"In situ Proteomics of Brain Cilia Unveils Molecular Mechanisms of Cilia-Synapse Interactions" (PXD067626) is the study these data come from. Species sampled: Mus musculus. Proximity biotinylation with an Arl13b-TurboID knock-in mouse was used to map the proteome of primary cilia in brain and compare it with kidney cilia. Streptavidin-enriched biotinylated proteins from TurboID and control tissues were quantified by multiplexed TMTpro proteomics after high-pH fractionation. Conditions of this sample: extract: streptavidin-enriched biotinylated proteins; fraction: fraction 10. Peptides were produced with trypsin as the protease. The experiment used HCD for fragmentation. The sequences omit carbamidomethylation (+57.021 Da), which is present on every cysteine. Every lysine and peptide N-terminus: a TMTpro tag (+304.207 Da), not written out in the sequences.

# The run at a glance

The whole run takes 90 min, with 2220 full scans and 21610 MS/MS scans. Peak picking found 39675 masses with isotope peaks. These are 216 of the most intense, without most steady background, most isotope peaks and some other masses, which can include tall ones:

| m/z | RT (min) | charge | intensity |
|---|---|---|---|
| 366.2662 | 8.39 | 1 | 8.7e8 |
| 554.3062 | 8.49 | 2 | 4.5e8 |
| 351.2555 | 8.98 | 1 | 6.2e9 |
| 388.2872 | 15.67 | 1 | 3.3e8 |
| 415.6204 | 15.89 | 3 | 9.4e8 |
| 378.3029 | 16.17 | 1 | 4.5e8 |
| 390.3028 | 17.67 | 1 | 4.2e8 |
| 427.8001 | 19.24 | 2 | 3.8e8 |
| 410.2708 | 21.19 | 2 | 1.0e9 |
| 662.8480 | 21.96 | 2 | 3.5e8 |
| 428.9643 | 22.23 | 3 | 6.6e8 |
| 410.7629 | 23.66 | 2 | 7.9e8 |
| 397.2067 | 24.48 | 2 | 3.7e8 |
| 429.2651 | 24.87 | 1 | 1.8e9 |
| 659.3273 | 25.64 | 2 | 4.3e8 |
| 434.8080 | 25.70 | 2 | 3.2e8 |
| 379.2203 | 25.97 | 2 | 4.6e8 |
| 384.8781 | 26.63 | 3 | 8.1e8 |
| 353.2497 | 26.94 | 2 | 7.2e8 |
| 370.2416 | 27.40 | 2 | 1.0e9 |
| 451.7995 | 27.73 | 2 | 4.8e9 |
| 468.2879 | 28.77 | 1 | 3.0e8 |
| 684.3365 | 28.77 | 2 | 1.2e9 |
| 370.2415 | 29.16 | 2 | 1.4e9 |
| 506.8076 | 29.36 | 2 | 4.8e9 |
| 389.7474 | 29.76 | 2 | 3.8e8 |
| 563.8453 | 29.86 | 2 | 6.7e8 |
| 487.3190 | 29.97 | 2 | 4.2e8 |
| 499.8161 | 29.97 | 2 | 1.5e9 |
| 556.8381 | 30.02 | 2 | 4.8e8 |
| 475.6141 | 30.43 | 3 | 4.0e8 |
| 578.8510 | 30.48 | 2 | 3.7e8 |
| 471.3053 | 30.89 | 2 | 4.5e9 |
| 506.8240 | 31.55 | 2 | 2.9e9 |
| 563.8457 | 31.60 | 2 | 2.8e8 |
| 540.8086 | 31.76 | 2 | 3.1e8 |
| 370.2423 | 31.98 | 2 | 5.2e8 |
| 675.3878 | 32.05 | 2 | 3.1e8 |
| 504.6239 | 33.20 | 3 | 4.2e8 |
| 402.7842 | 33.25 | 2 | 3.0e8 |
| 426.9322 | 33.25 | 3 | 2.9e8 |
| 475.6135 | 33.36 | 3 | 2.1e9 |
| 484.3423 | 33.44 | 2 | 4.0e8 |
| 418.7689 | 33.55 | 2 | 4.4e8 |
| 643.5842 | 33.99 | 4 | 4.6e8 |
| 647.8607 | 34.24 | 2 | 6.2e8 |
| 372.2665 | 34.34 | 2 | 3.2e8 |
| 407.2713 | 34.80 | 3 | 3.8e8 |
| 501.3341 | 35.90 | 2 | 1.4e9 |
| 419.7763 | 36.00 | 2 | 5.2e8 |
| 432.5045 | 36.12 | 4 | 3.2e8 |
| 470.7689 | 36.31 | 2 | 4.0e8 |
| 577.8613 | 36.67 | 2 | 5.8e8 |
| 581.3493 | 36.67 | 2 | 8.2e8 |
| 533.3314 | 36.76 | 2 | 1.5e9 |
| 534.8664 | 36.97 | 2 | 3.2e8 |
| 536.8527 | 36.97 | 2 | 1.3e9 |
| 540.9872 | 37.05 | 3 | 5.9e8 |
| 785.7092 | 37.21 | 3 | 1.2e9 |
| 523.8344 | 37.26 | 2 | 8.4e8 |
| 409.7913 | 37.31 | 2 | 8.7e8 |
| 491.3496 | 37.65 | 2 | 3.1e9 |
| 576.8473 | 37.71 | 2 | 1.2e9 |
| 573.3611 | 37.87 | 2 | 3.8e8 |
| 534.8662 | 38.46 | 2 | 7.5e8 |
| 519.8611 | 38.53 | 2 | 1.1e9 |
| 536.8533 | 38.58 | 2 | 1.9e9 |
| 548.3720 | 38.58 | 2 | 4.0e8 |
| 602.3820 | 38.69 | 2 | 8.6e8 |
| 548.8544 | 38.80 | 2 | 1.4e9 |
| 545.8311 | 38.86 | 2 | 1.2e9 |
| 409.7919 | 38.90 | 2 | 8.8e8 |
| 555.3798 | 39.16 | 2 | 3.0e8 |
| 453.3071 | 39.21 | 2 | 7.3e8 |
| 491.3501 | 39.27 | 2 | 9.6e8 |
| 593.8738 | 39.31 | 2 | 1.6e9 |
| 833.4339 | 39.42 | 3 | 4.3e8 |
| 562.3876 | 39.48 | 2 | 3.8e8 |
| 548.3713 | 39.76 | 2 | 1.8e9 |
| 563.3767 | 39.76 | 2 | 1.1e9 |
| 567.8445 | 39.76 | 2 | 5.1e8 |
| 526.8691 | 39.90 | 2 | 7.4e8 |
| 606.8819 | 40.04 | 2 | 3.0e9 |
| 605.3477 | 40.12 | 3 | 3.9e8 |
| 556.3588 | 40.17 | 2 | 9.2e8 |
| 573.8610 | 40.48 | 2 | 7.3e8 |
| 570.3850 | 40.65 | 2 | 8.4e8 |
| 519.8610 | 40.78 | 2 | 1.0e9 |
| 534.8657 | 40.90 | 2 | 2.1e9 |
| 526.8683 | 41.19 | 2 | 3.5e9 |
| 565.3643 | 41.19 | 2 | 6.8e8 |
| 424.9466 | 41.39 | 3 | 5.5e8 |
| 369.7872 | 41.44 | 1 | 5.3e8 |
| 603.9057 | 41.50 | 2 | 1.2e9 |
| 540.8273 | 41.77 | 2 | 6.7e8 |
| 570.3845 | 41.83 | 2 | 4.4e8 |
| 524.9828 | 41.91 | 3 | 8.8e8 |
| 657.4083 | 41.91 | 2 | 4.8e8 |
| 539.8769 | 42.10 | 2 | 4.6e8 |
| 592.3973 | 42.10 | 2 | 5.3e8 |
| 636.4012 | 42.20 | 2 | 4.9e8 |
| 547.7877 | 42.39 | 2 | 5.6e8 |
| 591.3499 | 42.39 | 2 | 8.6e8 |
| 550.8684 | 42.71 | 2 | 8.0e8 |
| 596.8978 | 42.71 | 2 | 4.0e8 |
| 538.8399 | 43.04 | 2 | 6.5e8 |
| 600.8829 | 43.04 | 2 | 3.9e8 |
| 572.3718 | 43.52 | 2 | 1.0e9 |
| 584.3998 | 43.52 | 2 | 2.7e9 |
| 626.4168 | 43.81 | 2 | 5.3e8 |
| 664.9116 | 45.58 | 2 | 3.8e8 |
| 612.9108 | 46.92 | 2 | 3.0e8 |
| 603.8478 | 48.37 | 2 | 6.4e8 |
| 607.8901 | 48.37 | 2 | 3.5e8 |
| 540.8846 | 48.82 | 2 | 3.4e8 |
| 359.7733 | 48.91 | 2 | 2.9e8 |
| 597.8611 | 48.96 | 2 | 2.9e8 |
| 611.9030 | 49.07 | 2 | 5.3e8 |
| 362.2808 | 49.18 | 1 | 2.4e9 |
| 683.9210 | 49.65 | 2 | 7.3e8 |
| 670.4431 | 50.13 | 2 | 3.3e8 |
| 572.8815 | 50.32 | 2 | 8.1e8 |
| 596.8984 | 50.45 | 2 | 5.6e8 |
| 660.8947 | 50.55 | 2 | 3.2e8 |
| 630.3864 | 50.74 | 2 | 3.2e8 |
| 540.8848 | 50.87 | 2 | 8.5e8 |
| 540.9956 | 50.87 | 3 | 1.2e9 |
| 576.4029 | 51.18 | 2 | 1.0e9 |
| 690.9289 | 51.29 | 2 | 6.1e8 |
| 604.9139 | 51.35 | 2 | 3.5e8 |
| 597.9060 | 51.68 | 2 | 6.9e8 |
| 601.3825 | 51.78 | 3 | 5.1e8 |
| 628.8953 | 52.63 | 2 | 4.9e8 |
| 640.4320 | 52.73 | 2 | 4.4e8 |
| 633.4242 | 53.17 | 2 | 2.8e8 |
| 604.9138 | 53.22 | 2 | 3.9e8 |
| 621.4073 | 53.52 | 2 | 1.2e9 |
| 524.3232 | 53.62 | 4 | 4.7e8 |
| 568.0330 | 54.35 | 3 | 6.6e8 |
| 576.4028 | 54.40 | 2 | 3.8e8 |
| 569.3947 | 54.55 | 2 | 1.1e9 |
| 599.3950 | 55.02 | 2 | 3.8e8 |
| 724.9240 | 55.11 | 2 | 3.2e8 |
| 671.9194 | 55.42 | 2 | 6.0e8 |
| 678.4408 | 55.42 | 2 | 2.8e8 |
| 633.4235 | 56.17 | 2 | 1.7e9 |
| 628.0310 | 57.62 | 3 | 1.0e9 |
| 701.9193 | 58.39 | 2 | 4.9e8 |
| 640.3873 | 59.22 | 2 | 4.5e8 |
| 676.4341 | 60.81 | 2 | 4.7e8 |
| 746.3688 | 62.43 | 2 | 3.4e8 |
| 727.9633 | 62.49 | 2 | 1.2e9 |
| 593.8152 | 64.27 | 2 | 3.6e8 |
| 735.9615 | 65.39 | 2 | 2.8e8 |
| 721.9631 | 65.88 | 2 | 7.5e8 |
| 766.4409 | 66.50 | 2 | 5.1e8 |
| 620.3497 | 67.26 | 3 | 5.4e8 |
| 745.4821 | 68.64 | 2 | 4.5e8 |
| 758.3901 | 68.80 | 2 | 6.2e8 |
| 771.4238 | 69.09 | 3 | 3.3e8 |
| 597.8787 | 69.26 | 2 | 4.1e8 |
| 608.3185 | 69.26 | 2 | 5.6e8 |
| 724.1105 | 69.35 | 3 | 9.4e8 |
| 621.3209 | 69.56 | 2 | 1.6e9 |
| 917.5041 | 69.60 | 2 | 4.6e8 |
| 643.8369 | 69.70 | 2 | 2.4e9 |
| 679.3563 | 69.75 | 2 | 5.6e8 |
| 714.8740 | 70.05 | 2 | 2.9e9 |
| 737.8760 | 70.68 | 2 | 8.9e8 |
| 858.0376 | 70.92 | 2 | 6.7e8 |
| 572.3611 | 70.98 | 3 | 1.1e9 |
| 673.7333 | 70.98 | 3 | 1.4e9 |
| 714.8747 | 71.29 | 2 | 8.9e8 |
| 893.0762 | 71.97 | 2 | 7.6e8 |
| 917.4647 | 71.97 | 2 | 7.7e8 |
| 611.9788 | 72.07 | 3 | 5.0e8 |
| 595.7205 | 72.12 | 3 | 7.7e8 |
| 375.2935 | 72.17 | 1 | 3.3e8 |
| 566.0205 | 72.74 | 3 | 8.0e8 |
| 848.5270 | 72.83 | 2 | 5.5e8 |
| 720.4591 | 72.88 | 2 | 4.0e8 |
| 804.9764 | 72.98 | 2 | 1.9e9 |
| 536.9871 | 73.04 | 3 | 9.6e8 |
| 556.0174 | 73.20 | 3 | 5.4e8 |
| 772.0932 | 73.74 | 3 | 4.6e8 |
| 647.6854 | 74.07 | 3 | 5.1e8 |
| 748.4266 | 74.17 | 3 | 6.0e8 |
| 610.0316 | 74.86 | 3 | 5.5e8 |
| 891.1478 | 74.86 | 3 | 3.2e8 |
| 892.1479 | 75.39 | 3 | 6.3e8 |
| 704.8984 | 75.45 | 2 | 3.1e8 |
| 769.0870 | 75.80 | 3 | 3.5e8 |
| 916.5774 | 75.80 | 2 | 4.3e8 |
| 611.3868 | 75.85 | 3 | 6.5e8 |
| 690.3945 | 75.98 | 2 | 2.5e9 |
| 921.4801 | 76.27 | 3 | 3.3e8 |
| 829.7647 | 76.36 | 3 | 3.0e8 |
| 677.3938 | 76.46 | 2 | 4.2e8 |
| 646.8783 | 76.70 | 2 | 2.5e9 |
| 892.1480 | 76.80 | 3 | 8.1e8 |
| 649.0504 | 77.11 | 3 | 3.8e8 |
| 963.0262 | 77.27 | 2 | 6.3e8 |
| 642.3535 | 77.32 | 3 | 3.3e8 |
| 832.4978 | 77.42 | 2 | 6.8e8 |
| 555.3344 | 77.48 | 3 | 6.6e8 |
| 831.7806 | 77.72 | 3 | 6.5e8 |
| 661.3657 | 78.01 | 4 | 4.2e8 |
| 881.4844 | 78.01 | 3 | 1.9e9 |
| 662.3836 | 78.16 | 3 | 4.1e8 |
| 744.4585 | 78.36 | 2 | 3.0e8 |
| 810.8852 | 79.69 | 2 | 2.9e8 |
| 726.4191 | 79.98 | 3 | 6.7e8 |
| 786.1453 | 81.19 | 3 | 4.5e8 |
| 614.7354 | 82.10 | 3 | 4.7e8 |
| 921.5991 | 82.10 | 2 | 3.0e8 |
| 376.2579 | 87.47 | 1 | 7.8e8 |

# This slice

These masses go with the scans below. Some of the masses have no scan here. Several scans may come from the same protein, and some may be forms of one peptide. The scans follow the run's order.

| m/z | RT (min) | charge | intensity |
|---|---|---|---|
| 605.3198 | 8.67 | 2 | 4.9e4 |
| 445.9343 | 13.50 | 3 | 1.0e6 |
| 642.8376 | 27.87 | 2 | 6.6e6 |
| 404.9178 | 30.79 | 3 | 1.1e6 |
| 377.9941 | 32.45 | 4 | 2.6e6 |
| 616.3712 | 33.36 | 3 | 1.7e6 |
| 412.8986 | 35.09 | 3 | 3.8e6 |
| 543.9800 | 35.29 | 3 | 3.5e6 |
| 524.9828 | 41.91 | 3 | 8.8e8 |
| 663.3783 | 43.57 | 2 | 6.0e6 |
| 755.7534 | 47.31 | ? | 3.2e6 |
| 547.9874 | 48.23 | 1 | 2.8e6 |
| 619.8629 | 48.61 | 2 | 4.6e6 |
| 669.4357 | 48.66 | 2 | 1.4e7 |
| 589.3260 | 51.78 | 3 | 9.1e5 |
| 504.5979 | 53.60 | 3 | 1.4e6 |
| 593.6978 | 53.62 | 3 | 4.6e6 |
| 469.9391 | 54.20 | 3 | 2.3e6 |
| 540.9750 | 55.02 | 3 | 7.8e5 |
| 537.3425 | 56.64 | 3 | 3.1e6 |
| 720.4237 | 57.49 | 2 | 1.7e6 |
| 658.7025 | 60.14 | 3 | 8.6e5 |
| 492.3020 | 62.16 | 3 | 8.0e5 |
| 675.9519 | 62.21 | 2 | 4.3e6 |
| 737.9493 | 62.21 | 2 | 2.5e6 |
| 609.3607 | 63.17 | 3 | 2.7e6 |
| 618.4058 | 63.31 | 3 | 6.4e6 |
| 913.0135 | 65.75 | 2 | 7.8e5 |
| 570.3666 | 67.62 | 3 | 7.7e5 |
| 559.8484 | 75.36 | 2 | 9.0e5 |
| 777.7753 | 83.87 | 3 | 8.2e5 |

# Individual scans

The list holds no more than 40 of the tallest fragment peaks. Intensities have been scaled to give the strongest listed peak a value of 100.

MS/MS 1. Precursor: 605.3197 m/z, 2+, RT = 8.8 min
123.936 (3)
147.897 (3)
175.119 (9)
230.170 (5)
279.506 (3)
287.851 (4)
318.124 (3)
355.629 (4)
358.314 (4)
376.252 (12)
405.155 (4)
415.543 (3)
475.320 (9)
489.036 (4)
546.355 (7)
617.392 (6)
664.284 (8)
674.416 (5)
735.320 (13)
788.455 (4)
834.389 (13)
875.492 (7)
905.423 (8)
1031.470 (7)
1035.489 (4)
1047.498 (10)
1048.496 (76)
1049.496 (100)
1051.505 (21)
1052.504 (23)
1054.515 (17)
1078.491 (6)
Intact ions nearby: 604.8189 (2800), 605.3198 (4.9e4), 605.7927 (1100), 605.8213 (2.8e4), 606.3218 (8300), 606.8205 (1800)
Assigned peaks: 175.119 y1 | 664.284 y6 | 735.320 y7 | 834.389 y8 | 376.252 b1 | 475.320 b2 | 546.355 b3 | 617.392 b4 | 674.416 b5 | 788.455 b6 | 875.492 b7 | 318.124 y2-NH3 | 405.155 y3-NH3
Peptide call: AVAAGNSCR [99%]
From: Talin-1 (Tln1, P26039) (or a close relative)

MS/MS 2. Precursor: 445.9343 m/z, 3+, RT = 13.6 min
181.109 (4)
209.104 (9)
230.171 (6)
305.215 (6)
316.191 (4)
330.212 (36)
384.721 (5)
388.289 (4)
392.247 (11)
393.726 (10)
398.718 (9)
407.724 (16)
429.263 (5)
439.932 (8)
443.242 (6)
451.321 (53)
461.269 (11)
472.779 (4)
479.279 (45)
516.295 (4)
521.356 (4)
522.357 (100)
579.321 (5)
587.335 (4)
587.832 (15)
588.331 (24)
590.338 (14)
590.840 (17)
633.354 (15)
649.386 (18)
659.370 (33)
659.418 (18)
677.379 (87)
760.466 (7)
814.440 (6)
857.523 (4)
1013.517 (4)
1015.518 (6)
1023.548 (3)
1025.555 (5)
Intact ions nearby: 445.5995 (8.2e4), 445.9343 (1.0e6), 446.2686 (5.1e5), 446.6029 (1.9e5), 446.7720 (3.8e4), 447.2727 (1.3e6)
Assigned peaks: 451.321 y1 | 522.357 y2 | 659.418 y3 | 330.212 y3++ | 760.466 y4 | 857.523 y5 | 429.263 y5++ | 472.779 y6++ | 392.247 b1 | 479.279 b2 | 677.379 b4 | 814.440 b5 | 407.724 b5++ | 443.242 b6++ | 461.269 b2-H2O | 659.370 b4-H2O | 398.718 b5-H2O++ | 649.386 a4 | 439.932 precursor-H2O+++ | 181.109 HA-CO internal | 209.104 HA internal | 305.215 whole tag
Peptide call: SSPTHAK [99%]
From: Claudin-11 (Cldn11, Q60771)

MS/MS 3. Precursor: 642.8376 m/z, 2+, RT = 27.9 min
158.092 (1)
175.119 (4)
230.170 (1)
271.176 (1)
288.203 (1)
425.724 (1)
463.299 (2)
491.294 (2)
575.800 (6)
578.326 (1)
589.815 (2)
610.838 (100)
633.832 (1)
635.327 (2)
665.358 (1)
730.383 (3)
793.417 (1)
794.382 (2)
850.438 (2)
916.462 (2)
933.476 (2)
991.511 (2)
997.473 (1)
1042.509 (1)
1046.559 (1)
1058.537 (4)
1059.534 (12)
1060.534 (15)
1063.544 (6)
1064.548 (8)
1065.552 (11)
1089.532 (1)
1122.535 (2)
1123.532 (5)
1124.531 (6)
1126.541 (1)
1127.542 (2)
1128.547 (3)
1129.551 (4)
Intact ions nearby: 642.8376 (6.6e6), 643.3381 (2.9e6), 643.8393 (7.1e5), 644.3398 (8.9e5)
Assigned peaks: 175.119 y1 | 288.203 y2 | 794.382 y7 | 491.294 b1 | 578.326 b2 | 665.358 b3 | 793.417 b4 | 850.438 b5 | 997.473 b6 | 158.092 y1-NH3 | 271.176 y2-NH3 | 730.383 y7-CH4SO | 933.476 b6-CH4SO | 1046.559 b7-CH4SO | 463.299 a1 | 610.838 precursor-CH4SO++ | 633.832 precursor-H2O++
Peptide call: WSSQGM[+15.9949]LR [90%]
From: Heat shock 70 kDa protein 12A (Hspa12a, Q8K0U4) (or a close relative)

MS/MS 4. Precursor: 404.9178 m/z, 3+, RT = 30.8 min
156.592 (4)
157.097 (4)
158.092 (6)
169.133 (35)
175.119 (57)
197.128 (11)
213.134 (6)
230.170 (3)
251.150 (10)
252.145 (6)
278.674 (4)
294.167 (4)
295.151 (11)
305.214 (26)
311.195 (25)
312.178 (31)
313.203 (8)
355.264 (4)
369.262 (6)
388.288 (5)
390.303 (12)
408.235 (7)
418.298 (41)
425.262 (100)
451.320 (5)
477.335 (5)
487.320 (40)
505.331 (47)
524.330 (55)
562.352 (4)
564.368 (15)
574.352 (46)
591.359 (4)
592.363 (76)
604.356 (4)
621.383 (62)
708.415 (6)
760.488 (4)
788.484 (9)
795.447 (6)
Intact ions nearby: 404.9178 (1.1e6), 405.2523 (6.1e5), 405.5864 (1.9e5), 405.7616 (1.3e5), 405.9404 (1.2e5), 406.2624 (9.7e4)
Assigned peaks: 175.119 y1 | 312.178 y2 | 156.592 y2++ | 425.262 y3 | 213.134 y3++ | 524.330 y4 | 621.383 y5 | 311.195 y5++ | 708.415 y6 | 795.447 y7 | 418.298 b1 | 505.331 b2 | 592.363 b3 | 788.484 b5 | 158.092 y1-NH3 | 294.167 y2-H2O | 295.151 y2-NH3 | 408.235 y3-NH3 | 604.356 y5-NH3 | 487.320 b2-H2O | 574.352 b3-H2O | 390.303 a1 | 477.335 a2 | 564.368 a3 | 760.488 a5 | 169.133 PV-CO internal | 197.128 PV internal | 251.150 LH internal | 305.214 whole tag
Peptide call: LSSPVLHR [99%]
From: Drebrin (Dbn1, Q9QXS6)

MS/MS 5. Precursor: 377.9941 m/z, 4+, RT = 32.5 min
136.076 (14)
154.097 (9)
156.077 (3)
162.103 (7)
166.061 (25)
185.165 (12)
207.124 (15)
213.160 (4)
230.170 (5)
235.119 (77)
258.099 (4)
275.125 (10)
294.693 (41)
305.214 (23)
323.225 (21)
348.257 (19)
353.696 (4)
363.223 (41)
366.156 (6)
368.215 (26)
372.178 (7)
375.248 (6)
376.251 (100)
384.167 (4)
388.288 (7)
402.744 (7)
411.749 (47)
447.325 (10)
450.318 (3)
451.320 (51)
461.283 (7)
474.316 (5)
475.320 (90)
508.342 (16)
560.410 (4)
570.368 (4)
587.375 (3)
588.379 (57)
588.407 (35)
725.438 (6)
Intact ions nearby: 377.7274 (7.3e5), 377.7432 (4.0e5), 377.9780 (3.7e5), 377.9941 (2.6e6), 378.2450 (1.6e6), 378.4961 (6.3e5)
Assigned peaks: 451.320 y1 | 588.379 y2 | 294.693 y2++ | 725.438 y3 | 363.223 y3++ | 411.749 y4++ | 461.283 y5++ | 376.251 b1 | 475.320 b2 | 588.407 b3 | 570.368 y2-H2O | 348.257 a1 | 447.325 a2 | 560.410 a3 | 185.165 VL-CO internal | 207.124 PH-CO internal | 213.160 VL internal | 235.119 PH internal | 275.125 HH internal | 372.178 PHH internal | 305.214 whole tag
Peptide call: AVLVPHHK [99%]
From: SEC23-interacting protein (Sec23ip, Q6NZC7)

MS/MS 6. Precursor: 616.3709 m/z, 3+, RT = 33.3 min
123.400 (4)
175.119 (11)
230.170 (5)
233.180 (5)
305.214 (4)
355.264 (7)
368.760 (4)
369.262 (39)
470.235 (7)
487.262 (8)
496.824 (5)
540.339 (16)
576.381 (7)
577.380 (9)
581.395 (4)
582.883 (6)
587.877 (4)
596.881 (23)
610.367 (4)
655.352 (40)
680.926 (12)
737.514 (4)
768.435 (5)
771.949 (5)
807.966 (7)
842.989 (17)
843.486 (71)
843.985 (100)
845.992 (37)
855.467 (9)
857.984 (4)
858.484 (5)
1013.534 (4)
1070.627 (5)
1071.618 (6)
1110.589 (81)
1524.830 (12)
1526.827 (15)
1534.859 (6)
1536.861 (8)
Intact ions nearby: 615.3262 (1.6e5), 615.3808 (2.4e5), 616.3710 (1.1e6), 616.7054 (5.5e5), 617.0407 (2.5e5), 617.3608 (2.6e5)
Assigned peaks: 175.119 y1 | 487.262 y5 | 655.352 y7 | 768.435 y8 | 855.467 y9 | 1013.534 y11 | 1110.589 y12 | 737.514 b1 | 369.262 b1++ | 496.824 b4++ | 540.339 b5++ | 596.881 b6++ | 680.926 b8++ | 470.235 y5-NH3 | 587.877 b6-H2O++ | 610.367 precursor-H2O+++ | 305.214 whole tag
Peptide call: KPSASLPAPSGAR [99%]
From: Echinoderm microtubule-associated protein-like 1 (Eml1, Q05BC3)

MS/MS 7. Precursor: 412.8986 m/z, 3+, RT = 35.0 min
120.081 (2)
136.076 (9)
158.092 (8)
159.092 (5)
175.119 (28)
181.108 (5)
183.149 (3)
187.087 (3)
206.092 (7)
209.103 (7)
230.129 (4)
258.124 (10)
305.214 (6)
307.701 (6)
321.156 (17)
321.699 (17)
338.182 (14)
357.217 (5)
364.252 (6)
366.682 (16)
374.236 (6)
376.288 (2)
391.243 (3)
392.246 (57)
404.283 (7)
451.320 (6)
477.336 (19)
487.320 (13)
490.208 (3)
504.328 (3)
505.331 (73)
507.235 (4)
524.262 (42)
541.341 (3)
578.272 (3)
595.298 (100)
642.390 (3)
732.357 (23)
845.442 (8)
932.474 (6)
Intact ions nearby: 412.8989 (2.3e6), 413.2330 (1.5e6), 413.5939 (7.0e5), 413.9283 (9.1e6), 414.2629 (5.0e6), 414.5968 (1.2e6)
Assigned peaks: 175.119 y1 | 338.182 y2 | 524.262 y3 | 595.298 y4 | 732.357 y5 | 366.682 y5++ | 845.442 y6 | 392.246 b1 | 505.331 b2 | 642.390 b3 | 321.699 b3++ | 357.217 b4++ | 158.092 y1-NH3 | 321.156 y2-NH3 | 507.235 y3-NH3 | 578.272 y4-NH3 | 487.320 b2-H2O | 364.252 a1 | 477.336 a2 | 181.108 HA-CO internal | 209.103 HA internal | 230.129 AW-CO internal | 258.124 AW internal | 136.076 immonium Y | 159.092 immonium W | 305.214 whole tag
Peptide call: SLHAWYR [99%]
From: Leucine-rich glioma-inactivated protein 1 (Lgi1, Q9JIA1)

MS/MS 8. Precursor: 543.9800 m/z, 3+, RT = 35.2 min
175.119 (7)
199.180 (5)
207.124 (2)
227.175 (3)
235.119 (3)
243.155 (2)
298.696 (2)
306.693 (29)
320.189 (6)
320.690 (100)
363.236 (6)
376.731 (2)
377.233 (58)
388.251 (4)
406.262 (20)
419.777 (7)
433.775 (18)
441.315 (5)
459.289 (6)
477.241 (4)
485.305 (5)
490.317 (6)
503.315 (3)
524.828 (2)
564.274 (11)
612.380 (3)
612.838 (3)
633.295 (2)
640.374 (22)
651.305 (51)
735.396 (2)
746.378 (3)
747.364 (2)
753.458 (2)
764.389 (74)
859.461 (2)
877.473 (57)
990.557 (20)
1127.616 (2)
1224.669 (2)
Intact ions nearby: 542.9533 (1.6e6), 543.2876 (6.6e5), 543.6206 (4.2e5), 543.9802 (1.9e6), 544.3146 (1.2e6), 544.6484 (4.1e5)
Assigned peaks: 175.119 y1 | 477.241 y4 | 564.274 y5 | 651.305 y6 | 764.389 y7 | 877.473 y8 | 990.557 y9 | 1127.616 y10 | 1224.669 y11 | 612.838 y11++ | 406.262 b1 | 503.315 b2 | 640.374 b3 | 320.690 b3++ | 753.458 b4 | 377.233 b4++ | 433.775 b5++ | 490.317 b6++ | 633.295 y6-H2O | 746.378 y7-H2O | 747.364 y7-NH3 | 859.461 y8-H2O | 485.305 b2-H2O | 524.828 b7-H2O++ | 612.380 a3 | 199.180 LI-CO internal | 207.124 PH-CO internal | 227.175 LI internal | 235.119 PH internal
Peptide call: TPHLILSSSSQR [99%]
From: Leucine-rich glioma-inactivated protein 1 (Lgi1, Q9JIA1)

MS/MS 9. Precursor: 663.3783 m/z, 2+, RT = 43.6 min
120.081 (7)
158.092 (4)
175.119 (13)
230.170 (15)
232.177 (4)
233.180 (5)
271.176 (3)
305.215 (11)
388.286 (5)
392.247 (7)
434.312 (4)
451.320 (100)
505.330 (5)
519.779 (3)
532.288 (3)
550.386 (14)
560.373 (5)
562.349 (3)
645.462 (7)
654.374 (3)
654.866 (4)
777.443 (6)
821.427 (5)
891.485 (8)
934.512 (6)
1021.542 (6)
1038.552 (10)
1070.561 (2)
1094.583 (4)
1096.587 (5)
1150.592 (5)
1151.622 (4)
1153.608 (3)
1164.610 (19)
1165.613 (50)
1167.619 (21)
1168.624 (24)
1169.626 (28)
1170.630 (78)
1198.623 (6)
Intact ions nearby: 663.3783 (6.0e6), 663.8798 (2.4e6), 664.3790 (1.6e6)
Assigned peaks: 175.119 y1 | 821.427 y7 | 934.512 y8 | 392.247 b1 | 505.330 b2 | 562.349 b3 | 777.443 b5 | 891.485 b6 | 1038.552 b7 | 158.092 y1-NH3 | 271.176 y2-NH3 | 532.288 y4-NH3 | 654.374 precursor-H2O++ | 654.866 precursor-NH3++ | 120.081 immonium F | 305.215 whole tag
Peptide call: SIGTNNFLR [99%]
From: Mitochondrial proton/calcium exchanger protein (Letm1, Q9Z2I0)

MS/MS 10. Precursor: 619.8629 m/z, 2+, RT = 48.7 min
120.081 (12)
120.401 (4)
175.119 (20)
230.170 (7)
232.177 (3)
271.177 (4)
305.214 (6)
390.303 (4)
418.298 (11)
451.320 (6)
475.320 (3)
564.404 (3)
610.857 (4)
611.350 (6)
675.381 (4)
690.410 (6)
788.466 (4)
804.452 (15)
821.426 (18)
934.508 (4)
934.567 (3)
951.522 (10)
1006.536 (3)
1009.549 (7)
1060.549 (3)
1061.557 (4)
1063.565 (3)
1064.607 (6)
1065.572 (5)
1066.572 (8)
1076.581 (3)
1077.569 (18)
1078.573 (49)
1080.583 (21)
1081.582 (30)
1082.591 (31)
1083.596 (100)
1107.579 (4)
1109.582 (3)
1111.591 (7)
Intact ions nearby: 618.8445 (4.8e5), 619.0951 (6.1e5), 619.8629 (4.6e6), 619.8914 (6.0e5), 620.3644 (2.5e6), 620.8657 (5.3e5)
Relative to scan 9, the neutral mass is about 87.03 Da lighter. The peaks in common include that scan's y1 and y7. Moved by the same mass: scan 9's b2 to 418.298 (b1 here), b3 to 475.320 (b2 here), b5 to 690.410 (b4 here), b6 to 804.452 (b5 here), b7 to 951.522 (b6 here).
Assigned peaks: 175.119 y1 | 821.426 y7 | 418.298 b1 | 475.320 b2 | 690.410 b4 | 804.452 b5 | 951.522 b6 | 1064.607 b7 | 271.177 y2-NH3 | 390.303 a1 | 610.857 precursor-H2O++ | 611.350 precursor-NH3++ | 120.081 immonium F | 305.214 whole tag
Peptide call: IGTNNFLR [99%]
From: Mitochondrial proton/calcium exchanger protein (Letm1, Q9Z2I0)

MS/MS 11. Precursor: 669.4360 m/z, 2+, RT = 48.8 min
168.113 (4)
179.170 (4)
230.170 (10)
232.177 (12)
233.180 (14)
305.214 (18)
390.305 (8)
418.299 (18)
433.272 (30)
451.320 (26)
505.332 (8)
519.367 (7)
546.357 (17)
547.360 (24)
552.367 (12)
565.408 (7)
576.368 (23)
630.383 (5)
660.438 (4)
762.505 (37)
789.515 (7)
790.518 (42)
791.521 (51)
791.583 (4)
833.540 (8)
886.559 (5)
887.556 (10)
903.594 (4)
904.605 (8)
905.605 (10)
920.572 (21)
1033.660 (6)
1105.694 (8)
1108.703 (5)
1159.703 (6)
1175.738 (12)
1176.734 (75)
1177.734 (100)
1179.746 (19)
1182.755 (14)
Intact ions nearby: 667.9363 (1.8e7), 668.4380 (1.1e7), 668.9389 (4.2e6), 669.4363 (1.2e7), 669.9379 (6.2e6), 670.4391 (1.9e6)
Assigned peaks: 451.320 y1 | 552.367 y2 | 762.505 y4 | 833.540 y5 | 920.572 y6 | 418.299 b1 | 505.332 b2 | 576.368 b3 | 887.556 b6 | 390.305 a1 | 305.214 whole tag
Peptide call: ISAPLTK [65%]
From: Flotillin-2 (Flot2, Q60634), if the peptide is right

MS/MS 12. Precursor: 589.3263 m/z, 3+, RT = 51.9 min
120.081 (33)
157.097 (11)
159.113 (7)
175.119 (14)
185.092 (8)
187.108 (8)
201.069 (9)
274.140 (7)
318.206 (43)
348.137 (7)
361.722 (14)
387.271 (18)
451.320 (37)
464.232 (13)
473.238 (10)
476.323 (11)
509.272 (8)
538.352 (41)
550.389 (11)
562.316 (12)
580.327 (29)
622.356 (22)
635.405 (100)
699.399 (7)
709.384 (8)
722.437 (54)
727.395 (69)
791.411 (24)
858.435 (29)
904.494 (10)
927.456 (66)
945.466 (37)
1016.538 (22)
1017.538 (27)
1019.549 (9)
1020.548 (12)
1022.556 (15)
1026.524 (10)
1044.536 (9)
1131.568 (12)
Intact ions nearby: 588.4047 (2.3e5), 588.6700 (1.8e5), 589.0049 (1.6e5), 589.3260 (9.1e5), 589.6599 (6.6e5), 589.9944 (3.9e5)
Assigned peaks: 451.320 y1 | 538.352 y2 | 635.405 y3 | 318.206 y3++ | 722.437 y4 | 361.722 y4++ | 580.327 b3 | 727.395 b4 | 858.435 b5 | 945.466 b6 | 1044.536 b7 | 1131.568 b8 | 1022.556 y7-NH3 | 562.316 b3-H2O | 709.384 b4-H2O | 927.456 b6-H2O | 1026.524 b7-H2O | 699.399 a4 | 1016.538 a7 | 157.097 SP-CO internal | 159.113 SV-CO internal | 185.092 SP internal | 187.108 SV internal | 274.140 SVS internal | 120.081 immonium F | 1017.538 a7 13C
Peptide call: STSFMSVSPSK [99%]
From: DEP domain-containing mTOR-interacting protein (Deptor, Q570Y9)

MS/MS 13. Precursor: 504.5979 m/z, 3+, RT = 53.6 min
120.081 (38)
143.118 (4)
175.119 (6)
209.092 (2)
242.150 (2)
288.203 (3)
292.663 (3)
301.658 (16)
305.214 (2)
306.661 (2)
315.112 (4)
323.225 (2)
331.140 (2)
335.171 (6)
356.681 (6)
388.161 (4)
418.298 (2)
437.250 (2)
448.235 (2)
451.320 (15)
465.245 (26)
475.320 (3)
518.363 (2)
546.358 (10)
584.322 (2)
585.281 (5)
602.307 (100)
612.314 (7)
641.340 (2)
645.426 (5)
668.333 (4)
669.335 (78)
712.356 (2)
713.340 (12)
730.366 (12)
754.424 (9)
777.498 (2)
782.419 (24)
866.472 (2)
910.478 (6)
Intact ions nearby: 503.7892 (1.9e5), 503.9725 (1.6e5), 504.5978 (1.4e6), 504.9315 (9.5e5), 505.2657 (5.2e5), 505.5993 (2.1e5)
Assigned peaks: 175.119 y1 | 288.203 y2 | 448.235 y3 | 602.307 y5 | 301.658 y5++ | 730.366 y6 | 465.245 b1 | 612.314 b2 | 669.335 b3 | 782.419 b4 | 910.478 b5 | 585.281 y5-NH3 | 713.340 y6-NH3 | 437.250 a1 | 584.322 a2 | 641.340 a3 | 754.424 a4 | 242.150 LQ internal | 315.112 PGC internal | 120.081 immonium F | 305.214 whole tag
Peptide call: CFGLQPGCLR [99%]
From: Thimet oligopeptidase (Thop1, Q8C1A5)

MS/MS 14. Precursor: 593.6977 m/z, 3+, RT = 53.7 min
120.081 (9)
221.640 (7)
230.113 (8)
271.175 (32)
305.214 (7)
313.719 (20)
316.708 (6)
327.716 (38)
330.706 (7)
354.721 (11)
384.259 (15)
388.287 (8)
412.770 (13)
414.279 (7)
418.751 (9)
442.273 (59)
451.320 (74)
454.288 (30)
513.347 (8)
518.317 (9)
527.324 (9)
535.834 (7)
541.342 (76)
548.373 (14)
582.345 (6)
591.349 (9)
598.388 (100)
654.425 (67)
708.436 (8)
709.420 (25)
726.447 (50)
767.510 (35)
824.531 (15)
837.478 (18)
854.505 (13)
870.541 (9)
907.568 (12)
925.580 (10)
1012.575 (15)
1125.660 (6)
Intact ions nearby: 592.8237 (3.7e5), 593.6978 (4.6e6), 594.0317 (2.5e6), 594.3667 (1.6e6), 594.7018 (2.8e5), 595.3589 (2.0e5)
Assigned peaks: 451.320 y1 | 598.388 y2 | 726.447 y3 | 854.505 y4 | 1012.575 y6 | 1125.660 y7 | 442.273 b1 | 221.640 b1++ | 541.342 b2 | 271.175 b2++ | 654.425 b3 | 327.716 b3++ | 767.510 b4 | 384.259 b4++ | 824.531 b5 | 412.770 b5++ | 925.580 b6 | 527.324 b7++ | 591.349 b8++ | 708.436 y3-H2O | 709.420 y3-NH3 | 837.478 y4-NH3 | 907.568 b6-H2O | 454.288 b6-H2O++ | 518.317 b7-H2O++ | 582.345 b8-H2O++ | 414.279 a1 | 513.347 a2 | 230.113 TQ internal | 120.081 immonium F | 305.214 whole tag
Peptide call: HVILGTQQFK [99%]
From: Eukaryotic translation initiation factor 3 subunit D (Eif3d, O70194)

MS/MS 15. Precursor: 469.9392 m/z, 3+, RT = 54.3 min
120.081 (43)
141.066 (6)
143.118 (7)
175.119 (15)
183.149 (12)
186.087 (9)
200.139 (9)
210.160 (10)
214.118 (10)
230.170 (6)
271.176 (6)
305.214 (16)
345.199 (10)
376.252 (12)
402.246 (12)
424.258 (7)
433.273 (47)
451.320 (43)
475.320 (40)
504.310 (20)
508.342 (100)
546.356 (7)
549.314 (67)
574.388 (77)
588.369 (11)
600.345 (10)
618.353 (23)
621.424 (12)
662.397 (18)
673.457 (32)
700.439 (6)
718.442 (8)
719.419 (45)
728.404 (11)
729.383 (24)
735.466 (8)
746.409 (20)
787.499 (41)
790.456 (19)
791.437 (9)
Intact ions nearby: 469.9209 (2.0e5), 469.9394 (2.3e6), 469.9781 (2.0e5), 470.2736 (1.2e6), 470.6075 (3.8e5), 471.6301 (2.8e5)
Assigned peaks: 175.119 y1 | 402.246 y3 | 549.314 y4 | 662.397 y5 | 719.419 y6 | 790.456 y7 | 433.273 b1 | 504.310 b2 | 618.353 b3 | 746.409 b5 | 271.176 y2-NH3 | 600.345 b3-H2O | 728.404 b5-H2O | 729.383 b5-NH3 | 186.087 AN internal | 120.081 immonium F | 305.214 whole tag
Peptide call: QANAGLFNLR [99%]
From: Thimet oligopeptidase (Thop1, Q8C1A5)

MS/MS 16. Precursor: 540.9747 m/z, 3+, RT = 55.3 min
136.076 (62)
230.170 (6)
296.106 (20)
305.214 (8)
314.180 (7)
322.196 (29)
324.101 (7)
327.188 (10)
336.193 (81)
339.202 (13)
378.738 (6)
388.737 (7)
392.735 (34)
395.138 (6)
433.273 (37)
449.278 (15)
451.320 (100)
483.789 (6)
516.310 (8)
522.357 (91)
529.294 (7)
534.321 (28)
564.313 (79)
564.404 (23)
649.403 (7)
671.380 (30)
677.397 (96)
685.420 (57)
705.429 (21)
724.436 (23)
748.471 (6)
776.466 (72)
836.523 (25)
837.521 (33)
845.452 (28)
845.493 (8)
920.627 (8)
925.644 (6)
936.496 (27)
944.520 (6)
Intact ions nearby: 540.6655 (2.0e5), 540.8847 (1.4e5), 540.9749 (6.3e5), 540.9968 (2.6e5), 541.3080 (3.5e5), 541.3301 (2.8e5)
Assigned peaks: 451.320 y1 | 522.357 y2 | 685.420 y3 | 845.452 y4 | 944.520 y5 | 433.273 b1 | 564.313 b2 | 677.397 b3 | 776.466 b4 | 936.496 b5 | 649.403 a3 | 748.471 a4 | 296.106 CY-CO internal | 324.101 CY internal | 395.138 CYA internal | 136.076 immonium Y | 305.214 whole tag
Peptide call: QMLVCYAK [99%]
From: Importin-5 (Ipo5, Q8BKC5)

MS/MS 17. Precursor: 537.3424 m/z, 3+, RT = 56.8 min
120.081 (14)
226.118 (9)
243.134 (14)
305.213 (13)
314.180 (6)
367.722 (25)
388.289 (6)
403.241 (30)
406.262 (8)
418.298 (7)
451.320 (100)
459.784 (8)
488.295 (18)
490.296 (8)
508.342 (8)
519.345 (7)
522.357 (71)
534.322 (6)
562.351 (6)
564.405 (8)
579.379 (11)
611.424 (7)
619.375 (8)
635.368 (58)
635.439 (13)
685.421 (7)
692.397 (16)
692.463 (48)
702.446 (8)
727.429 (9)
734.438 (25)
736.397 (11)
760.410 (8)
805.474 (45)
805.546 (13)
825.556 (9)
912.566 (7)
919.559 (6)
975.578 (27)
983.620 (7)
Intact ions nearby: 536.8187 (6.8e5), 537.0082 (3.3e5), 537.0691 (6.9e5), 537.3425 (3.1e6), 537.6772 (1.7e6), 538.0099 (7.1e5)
Assigned peaks: 451.320 y1 | 522.357 y2 | 635.439 y3 | 692.463 y4 | 805.546 y5 | 406.262 b1 | 635.368 b3 | 734.438 b4 | 805.474 b5 | 975.578 b7 | 305.213 whole tag
Peptide call: TTQVALGLAK [99%]
From: Transforming growth factor-beta receptor-associated protein 1 (Tgfbrap1, Q3UR70)

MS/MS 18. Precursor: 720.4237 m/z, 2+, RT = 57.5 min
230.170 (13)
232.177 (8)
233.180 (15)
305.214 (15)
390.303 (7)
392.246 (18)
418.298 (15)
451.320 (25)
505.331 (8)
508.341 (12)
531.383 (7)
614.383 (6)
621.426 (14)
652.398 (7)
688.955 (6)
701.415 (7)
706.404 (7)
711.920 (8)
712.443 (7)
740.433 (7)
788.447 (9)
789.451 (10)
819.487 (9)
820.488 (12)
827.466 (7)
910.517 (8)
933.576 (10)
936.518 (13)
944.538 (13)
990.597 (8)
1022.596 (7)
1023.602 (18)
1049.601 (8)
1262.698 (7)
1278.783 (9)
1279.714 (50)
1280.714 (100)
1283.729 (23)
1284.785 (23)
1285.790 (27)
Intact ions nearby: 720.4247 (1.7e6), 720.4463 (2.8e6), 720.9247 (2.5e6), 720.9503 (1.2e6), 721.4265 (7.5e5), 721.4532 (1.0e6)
Assigned peaks: 451.320 y1 | 614.383 y2 | 701.415 y3 | 788.447 y4 | 392.246 b1 | 505.331 b2 | 652.398 b3 | 305.214 whole tag
Peptide call: SIFSSYK [99%]
From: Importin-5 (Ipo5, Q8BKC5)

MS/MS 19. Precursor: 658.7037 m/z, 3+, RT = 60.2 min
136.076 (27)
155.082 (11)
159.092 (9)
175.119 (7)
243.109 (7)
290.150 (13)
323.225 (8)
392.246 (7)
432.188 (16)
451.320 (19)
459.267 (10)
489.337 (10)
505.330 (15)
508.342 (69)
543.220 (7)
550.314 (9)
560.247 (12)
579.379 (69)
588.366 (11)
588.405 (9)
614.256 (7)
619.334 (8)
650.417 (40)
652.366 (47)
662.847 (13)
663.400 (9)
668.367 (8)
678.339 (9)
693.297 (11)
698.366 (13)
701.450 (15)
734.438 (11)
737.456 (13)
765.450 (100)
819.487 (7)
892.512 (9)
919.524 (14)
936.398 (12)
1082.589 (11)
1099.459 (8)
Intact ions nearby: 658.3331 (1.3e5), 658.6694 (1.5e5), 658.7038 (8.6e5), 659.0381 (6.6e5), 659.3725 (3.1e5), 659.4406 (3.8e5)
Assigned peaks: 451.320 y1 | 508.342 y2 | 579.379 y3 | 650.417 y4 | 892.512 y6 | 392.246 b1 | 505.330 b2 | 652.366 b3 | 765.450 b4 | 919.524 b6 | 1082.589 b7 | 588.366 b3-CH4SO | 701.450 b4-CH4SO | 737.456 a4 | 155.082 PG internal | 243.109 NQ internal | 432.188 PGYN internal | 560.247 PGYNQ internal | 136.076 immonium Y
Peptide call: SLM[+15.9949]LPGYNQAAGK [99%]
From: WD repeat-containing protein 7 (Wdr7, Q920I9)

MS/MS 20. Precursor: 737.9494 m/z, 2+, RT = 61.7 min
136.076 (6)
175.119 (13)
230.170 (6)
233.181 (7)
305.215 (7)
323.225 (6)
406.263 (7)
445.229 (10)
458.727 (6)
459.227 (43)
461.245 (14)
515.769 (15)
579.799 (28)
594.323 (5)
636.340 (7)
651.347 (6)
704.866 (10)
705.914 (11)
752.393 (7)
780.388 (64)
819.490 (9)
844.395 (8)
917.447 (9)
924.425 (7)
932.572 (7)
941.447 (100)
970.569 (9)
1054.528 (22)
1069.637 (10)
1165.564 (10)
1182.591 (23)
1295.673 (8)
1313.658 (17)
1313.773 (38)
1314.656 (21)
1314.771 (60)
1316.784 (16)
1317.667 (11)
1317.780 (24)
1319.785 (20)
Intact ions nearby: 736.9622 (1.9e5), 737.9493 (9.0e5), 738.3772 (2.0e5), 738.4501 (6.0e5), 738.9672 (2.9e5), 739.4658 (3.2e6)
Assigned peaks: 175.119 y1 | 970.569 y9 | 1069.637 y10 | 406.263 b1 | 819.490 b5 | 932.572 b6 | 305.215 whole tag
Peptide call: TVSNLILTGPR [85%]
From: DEP domain-containing mTOR-interacting protein (Deptor, Q570Y9)

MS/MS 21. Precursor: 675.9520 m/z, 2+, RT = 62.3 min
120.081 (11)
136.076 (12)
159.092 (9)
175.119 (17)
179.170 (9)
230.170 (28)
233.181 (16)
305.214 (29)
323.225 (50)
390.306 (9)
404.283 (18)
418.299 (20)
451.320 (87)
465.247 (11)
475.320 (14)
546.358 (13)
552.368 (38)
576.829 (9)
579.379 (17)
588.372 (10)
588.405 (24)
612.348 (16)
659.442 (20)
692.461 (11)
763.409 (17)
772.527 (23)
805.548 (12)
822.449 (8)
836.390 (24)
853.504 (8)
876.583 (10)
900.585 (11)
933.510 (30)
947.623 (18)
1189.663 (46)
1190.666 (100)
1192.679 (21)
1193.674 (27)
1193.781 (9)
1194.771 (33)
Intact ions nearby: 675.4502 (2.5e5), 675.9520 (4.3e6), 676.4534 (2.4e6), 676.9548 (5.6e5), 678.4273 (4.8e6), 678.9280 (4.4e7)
Assigned peaks: 451.320 y1 | 579.379 y3 | 692.461 y4 | 805.548 y5 | 876.583 y6 | 947.623 y7 | 404.283 b1 | 475.320 b2 | 546.358 b3 | 659.442 b4 | 772.527 b5 | 900.585 b7 | 305.214 whole tag
Peptide call: VAAILGAK [99%]
From: OTU domain-containing protein 6A (Otud6a, Q6IE21)

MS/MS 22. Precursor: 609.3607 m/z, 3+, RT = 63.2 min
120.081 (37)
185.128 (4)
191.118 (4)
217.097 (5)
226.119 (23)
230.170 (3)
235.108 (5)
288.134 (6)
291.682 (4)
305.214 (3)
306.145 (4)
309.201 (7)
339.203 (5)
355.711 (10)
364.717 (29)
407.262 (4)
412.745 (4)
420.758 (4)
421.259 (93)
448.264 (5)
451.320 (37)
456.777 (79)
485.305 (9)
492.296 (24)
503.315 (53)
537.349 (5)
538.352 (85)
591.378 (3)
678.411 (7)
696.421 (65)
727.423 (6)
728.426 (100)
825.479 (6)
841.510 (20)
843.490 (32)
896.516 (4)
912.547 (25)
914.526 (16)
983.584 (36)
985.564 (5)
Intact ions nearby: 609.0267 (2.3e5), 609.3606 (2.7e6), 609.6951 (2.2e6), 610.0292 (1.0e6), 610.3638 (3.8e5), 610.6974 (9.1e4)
Assigned peaks: 451.320 y1 | 538.352 y2 | 696.421 y4 | 843.490 y5 | 914.526 y6 | 985.564 y7 | 503.315 b2 | 728.426 b4 | 841.510 b5 | 912.547 b6 | 983.584 b7 | 591.378 y3-H2O | 678.411 y4-H2O | 825.479 y5-H2O | 896.516 y6-H2O | 485.305 b2-H2O | 185.128 LA internal | 217.097 FS-H2O internal | 226.119 PQ internal | 235.108 FS internal | 288.134 AFS-H2O internal | 306.145 AFS internal | 339.203 PQL internal | 120.081 immonium F | 305.214 whole tag
Peptide call: PTPQLAAFSASK [99%]
From: Inactive hydroxysteroid dehydrogenase-like protein 1 (Hsdl1, Q8BTX9)

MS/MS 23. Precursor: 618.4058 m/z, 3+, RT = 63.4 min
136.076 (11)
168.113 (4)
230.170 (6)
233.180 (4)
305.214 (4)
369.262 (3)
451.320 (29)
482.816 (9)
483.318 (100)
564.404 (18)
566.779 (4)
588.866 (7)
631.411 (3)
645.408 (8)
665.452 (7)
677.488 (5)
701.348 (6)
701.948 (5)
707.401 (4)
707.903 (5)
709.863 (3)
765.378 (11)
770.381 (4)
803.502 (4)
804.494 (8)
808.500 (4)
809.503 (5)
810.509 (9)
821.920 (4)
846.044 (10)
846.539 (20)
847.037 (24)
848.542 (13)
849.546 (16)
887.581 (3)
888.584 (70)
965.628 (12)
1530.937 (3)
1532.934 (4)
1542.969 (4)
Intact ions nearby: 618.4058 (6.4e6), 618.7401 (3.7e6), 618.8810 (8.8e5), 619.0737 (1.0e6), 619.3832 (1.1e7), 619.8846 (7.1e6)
Assigned peaks: 451.320 y1 | 564.404 y2 | 677.488 y3 | 888.584 y5 | 369.262 b1++ | 965.628 b3 | 483.318 b3++ | 588.866 b5++ | 645.408 b6++ | 701.948 b7++ | 305.214 whole tag
Peptide call: KLDPNLLK [99%]
From: Rho GTPase-activating protein 5 (Arhgap5, P97393)

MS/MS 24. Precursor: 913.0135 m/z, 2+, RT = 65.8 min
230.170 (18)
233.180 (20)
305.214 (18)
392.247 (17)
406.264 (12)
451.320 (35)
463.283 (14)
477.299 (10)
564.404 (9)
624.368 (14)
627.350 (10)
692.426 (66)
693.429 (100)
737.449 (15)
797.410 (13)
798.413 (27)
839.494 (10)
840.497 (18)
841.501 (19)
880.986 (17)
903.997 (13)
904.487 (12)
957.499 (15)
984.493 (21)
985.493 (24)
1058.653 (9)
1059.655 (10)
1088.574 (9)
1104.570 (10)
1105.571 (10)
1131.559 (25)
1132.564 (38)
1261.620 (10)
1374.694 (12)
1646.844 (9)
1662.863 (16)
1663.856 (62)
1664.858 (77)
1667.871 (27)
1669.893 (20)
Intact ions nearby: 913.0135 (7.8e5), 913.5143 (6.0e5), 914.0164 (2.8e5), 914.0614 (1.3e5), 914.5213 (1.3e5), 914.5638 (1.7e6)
Assigned peaks: 451.320 y1 | 564.404 y2 | 1088.574 y6 | 406.264 b1 | 477.299 b2 | 624.368 b3 | 737.449 b4 | 1261.620 b8 | 1374.694 b9 | 957.499 y5-NH3 | 305.214 whole tag
Peptide call: TAFINSCYIK [99%]
From: Large ribosomal subunit protein mL44 (Mrpl44, Q9CY73)

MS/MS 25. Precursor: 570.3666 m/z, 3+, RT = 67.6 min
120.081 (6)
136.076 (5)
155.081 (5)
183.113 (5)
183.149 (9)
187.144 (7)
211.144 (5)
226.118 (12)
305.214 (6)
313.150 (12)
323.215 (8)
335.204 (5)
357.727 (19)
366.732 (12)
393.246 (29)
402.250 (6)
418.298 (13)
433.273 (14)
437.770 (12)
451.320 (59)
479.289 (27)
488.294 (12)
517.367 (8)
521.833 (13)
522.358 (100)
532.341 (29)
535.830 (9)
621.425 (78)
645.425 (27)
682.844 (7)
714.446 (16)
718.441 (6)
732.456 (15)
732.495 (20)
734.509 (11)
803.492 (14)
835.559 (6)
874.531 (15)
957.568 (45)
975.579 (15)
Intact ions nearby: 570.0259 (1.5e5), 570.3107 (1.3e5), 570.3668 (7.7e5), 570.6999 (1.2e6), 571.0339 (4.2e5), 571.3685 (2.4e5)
Assigned peaks: 451.320 y1 | 522.358 y2 | 621.425 y3 | 734.509 y4 | 835.559 y5 | 433.273 b1 | 532.341 b2 | 645.425 b3 | 732.456 b4 | 803.492 b5 | 874.531 b6 | 975.579 b7 | 714.446 b4-H2O | 957.568 b7-H2O | 305.214 whole tag
Peptide call: QVLSAATIVAK [99%]
From: Talin-1 (Tln1, P26039) (or a close relative)

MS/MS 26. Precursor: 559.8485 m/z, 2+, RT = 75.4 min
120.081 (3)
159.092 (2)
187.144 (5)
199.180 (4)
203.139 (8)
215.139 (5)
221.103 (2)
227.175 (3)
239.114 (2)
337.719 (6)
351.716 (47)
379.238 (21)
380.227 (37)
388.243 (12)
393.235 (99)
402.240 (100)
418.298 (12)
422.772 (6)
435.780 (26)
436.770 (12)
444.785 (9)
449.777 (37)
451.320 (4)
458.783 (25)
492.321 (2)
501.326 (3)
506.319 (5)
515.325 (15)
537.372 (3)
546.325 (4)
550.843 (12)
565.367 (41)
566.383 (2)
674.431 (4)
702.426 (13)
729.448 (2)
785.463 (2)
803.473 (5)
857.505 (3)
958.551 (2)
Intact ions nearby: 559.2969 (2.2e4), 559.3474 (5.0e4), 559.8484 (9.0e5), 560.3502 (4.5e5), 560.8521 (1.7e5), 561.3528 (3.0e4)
Assigned peaks: 203.139 y2 | 418.298 b1 | 565.367 b2 | 702.426 b3 | 803.473 b4 | 402.240 b4++ | 458.783 b5++ | 515.325 b6++ | 785.463 b4-H2O | 393.235 b4-H2O++ | 449.777 b5-H2O++ | 506.319 b6-H2O++ | 537.372 a2 | 674.431 a3 | 550.843 precursor-H2O++ | 187.144 TL-CO internal | 199.180 LL-CO internal | 215.139 TL internal | 221.103 HT-H2O internal | 227.175 LL internal | 239.114 HT internal | 120.081 immonium F
Peptide call: LFHTLLA [98%]
From: Transforming growth factor-beta receptor-associated protein 1 (Tgfbrap1, Q3UR70)

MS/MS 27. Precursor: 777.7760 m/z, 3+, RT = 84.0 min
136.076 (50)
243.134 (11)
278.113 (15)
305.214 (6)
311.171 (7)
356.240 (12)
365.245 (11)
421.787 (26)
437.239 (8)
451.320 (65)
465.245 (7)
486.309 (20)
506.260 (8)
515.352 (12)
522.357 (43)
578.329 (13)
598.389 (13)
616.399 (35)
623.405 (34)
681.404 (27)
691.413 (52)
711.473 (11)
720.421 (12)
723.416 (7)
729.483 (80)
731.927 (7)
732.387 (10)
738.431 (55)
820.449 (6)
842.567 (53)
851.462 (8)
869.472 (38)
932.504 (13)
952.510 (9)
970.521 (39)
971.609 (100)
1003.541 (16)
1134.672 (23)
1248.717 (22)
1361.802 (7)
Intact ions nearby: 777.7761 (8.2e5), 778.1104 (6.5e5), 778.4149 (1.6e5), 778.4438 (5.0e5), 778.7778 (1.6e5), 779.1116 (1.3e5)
Assigned peaks: 451.320 y1 | 522.357 y2 | 623.405 y3 | 738.431 y4 | 869.472 y5 | 970.521 y6 | 515.352 b2 | 616.399 b3 | 729.483 b4 | 842.567 b5 | 971.609 b6 | 1134.672 b7 | 1248.717 b8 | 1361.802 b9 | 720.421 y4-H2O | 851.462 y5-H2O | 952.510 y6-H2O | 598.389 b3-H2O | 711.473 b4-H2O | 243.134 LE internal | 278.113 YN internal | 136.076 immonium Y | 305.214 whole tag
Peptide call: PLTLLEYNLTMDTAK [99%]
From: WD repeat-containing protein 7 (Wdr7, Q920I9)

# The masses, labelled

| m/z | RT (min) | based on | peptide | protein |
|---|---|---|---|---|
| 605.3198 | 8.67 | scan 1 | AVAAGNSCR | Tln1 (or a close relative) |
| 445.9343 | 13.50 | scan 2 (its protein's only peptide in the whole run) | SSPTHAK | Cldn11 (rests on one peptide) |
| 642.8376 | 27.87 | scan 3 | WSSQGM[+15.9949]LR | Hspa12a (or a close relative) |
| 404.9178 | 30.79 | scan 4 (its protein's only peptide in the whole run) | LSSPVLHR | Dbn1 (rests on one peptide) |
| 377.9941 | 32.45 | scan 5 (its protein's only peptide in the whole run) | AVLVPHHK | Sec23ip (rests on one peptide) |
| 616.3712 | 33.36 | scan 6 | KPSASLPAPSGAR | Eml1 |
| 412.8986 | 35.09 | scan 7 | SLHAWYR | Lgi1 |
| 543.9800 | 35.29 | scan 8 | TPHLILSSSSQR | Lgi1 |
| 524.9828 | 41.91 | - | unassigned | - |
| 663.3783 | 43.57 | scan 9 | SIGTNNFLR | Letm1 |
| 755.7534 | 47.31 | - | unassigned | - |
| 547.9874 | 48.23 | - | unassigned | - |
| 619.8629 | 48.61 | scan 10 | IGTNNFLR | Letm1 |
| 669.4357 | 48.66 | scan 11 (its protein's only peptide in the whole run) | ISAPLTK (uncertain) | Flot2, if the peptide is right (rests on one peptide) |
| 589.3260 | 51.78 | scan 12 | STSFMSVSPSK | Deptor |
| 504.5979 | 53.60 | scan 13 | CFGLQPGCLR | Thop1 |
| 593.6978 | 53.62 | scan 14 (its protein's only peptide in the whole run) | HVILGTQQFK | Eif3d (rests on one peptide) |
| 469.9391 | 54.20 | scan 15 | QANAGLFNLR | Thop1 |
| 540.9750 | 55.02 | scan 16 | QMLVCYAK | Ipo5 |
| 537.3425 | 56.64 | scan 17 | TTQVALGLAK | Tgfbrap1 |
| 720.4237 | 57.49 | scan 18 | SIFSSYK | Ipo5 |
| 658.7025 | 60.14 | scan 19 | SLM[+15.9949]LPGYNQAAGK | Wdr7 |
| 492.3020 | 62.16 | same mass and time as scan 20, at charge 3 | TVSNLILTGPR | Deptor |
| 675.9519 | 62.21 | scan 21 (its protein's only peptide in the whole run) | VAAILGAK | Otud6a (rests on one peptide) |
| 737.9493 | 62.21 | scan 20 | TVSNLILTGPR | Deptor |
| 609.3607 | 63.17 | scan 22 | PTPQLAAFSASK | Hsdl1 |
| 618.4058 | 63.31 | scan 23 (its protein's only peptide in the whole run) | KLDPNLLK | Arhgap5 (rests on one peptide) |
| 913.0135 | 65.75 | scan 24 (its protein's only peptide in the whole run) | TAFINSCYIK | Mrpl44 (rests on one peptide) |
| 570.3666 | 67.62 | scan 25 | QVLSAATIVAK | Tln1 (or a close relative) |
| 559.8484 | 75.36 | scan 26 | LFHTLLA | Tgfbrap1 |
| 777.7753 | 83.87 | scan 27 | PLTLLEYNLTMDTAK | Wdr7 |

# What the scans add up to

- Scans 1 and 25: 2 peptides of Talin-1 (Tln1, P26039). These scans cover residues 1490-1500 and 2189-2197 of its 2541 residues. Each could also come from a close relative.
- Scans 7 and 8: 2 peptides of Leucine-rich glioma-inactivated protein 1 (Lgi1, Q9JIA1). These scans cover residues 372-378 and 396-407 of its 557 residues.
- Scans 9 and 10: 2 peptides of Mitochondrial proton/calcium exchanger protein (Letm1, Q9Z2I0). These scans cover residues 336-344 of its 738 residues.
- Scans 12 and 20: 2 peptides of DEP domain-containing mTOR-interacting protein (Deptor, Q570Y9). These scans cover residues 258-268 and 387-397 of its 409 residues.
- Scans 13 and 15: 2 peptides of Thimet oligopeptidase (Thop1, Q8C1A5). These scans cover residues 427-436 and 544-553 of its 687 residues.
- Scans 16 and 18: 2 peptides of Importin-5 (Ipo5, Q8BKC5). These scans cover residues 683-690 and 848-854 of its 1097 residues.
- Scans 17 and 26: 2 peptides of Transforming growth factor-beta receptor-associated protein 1 (Tgfbrap1, Q3UR70). These scans cover residues 715-721 and 783-792 of its 860 residues.
- Scans 19 and 27: 2 peptides of WD repeat-containing protein 7 (Wdr7, Q920I9). These scans cover residues 787-801 and 845-857 of its 1489 residues.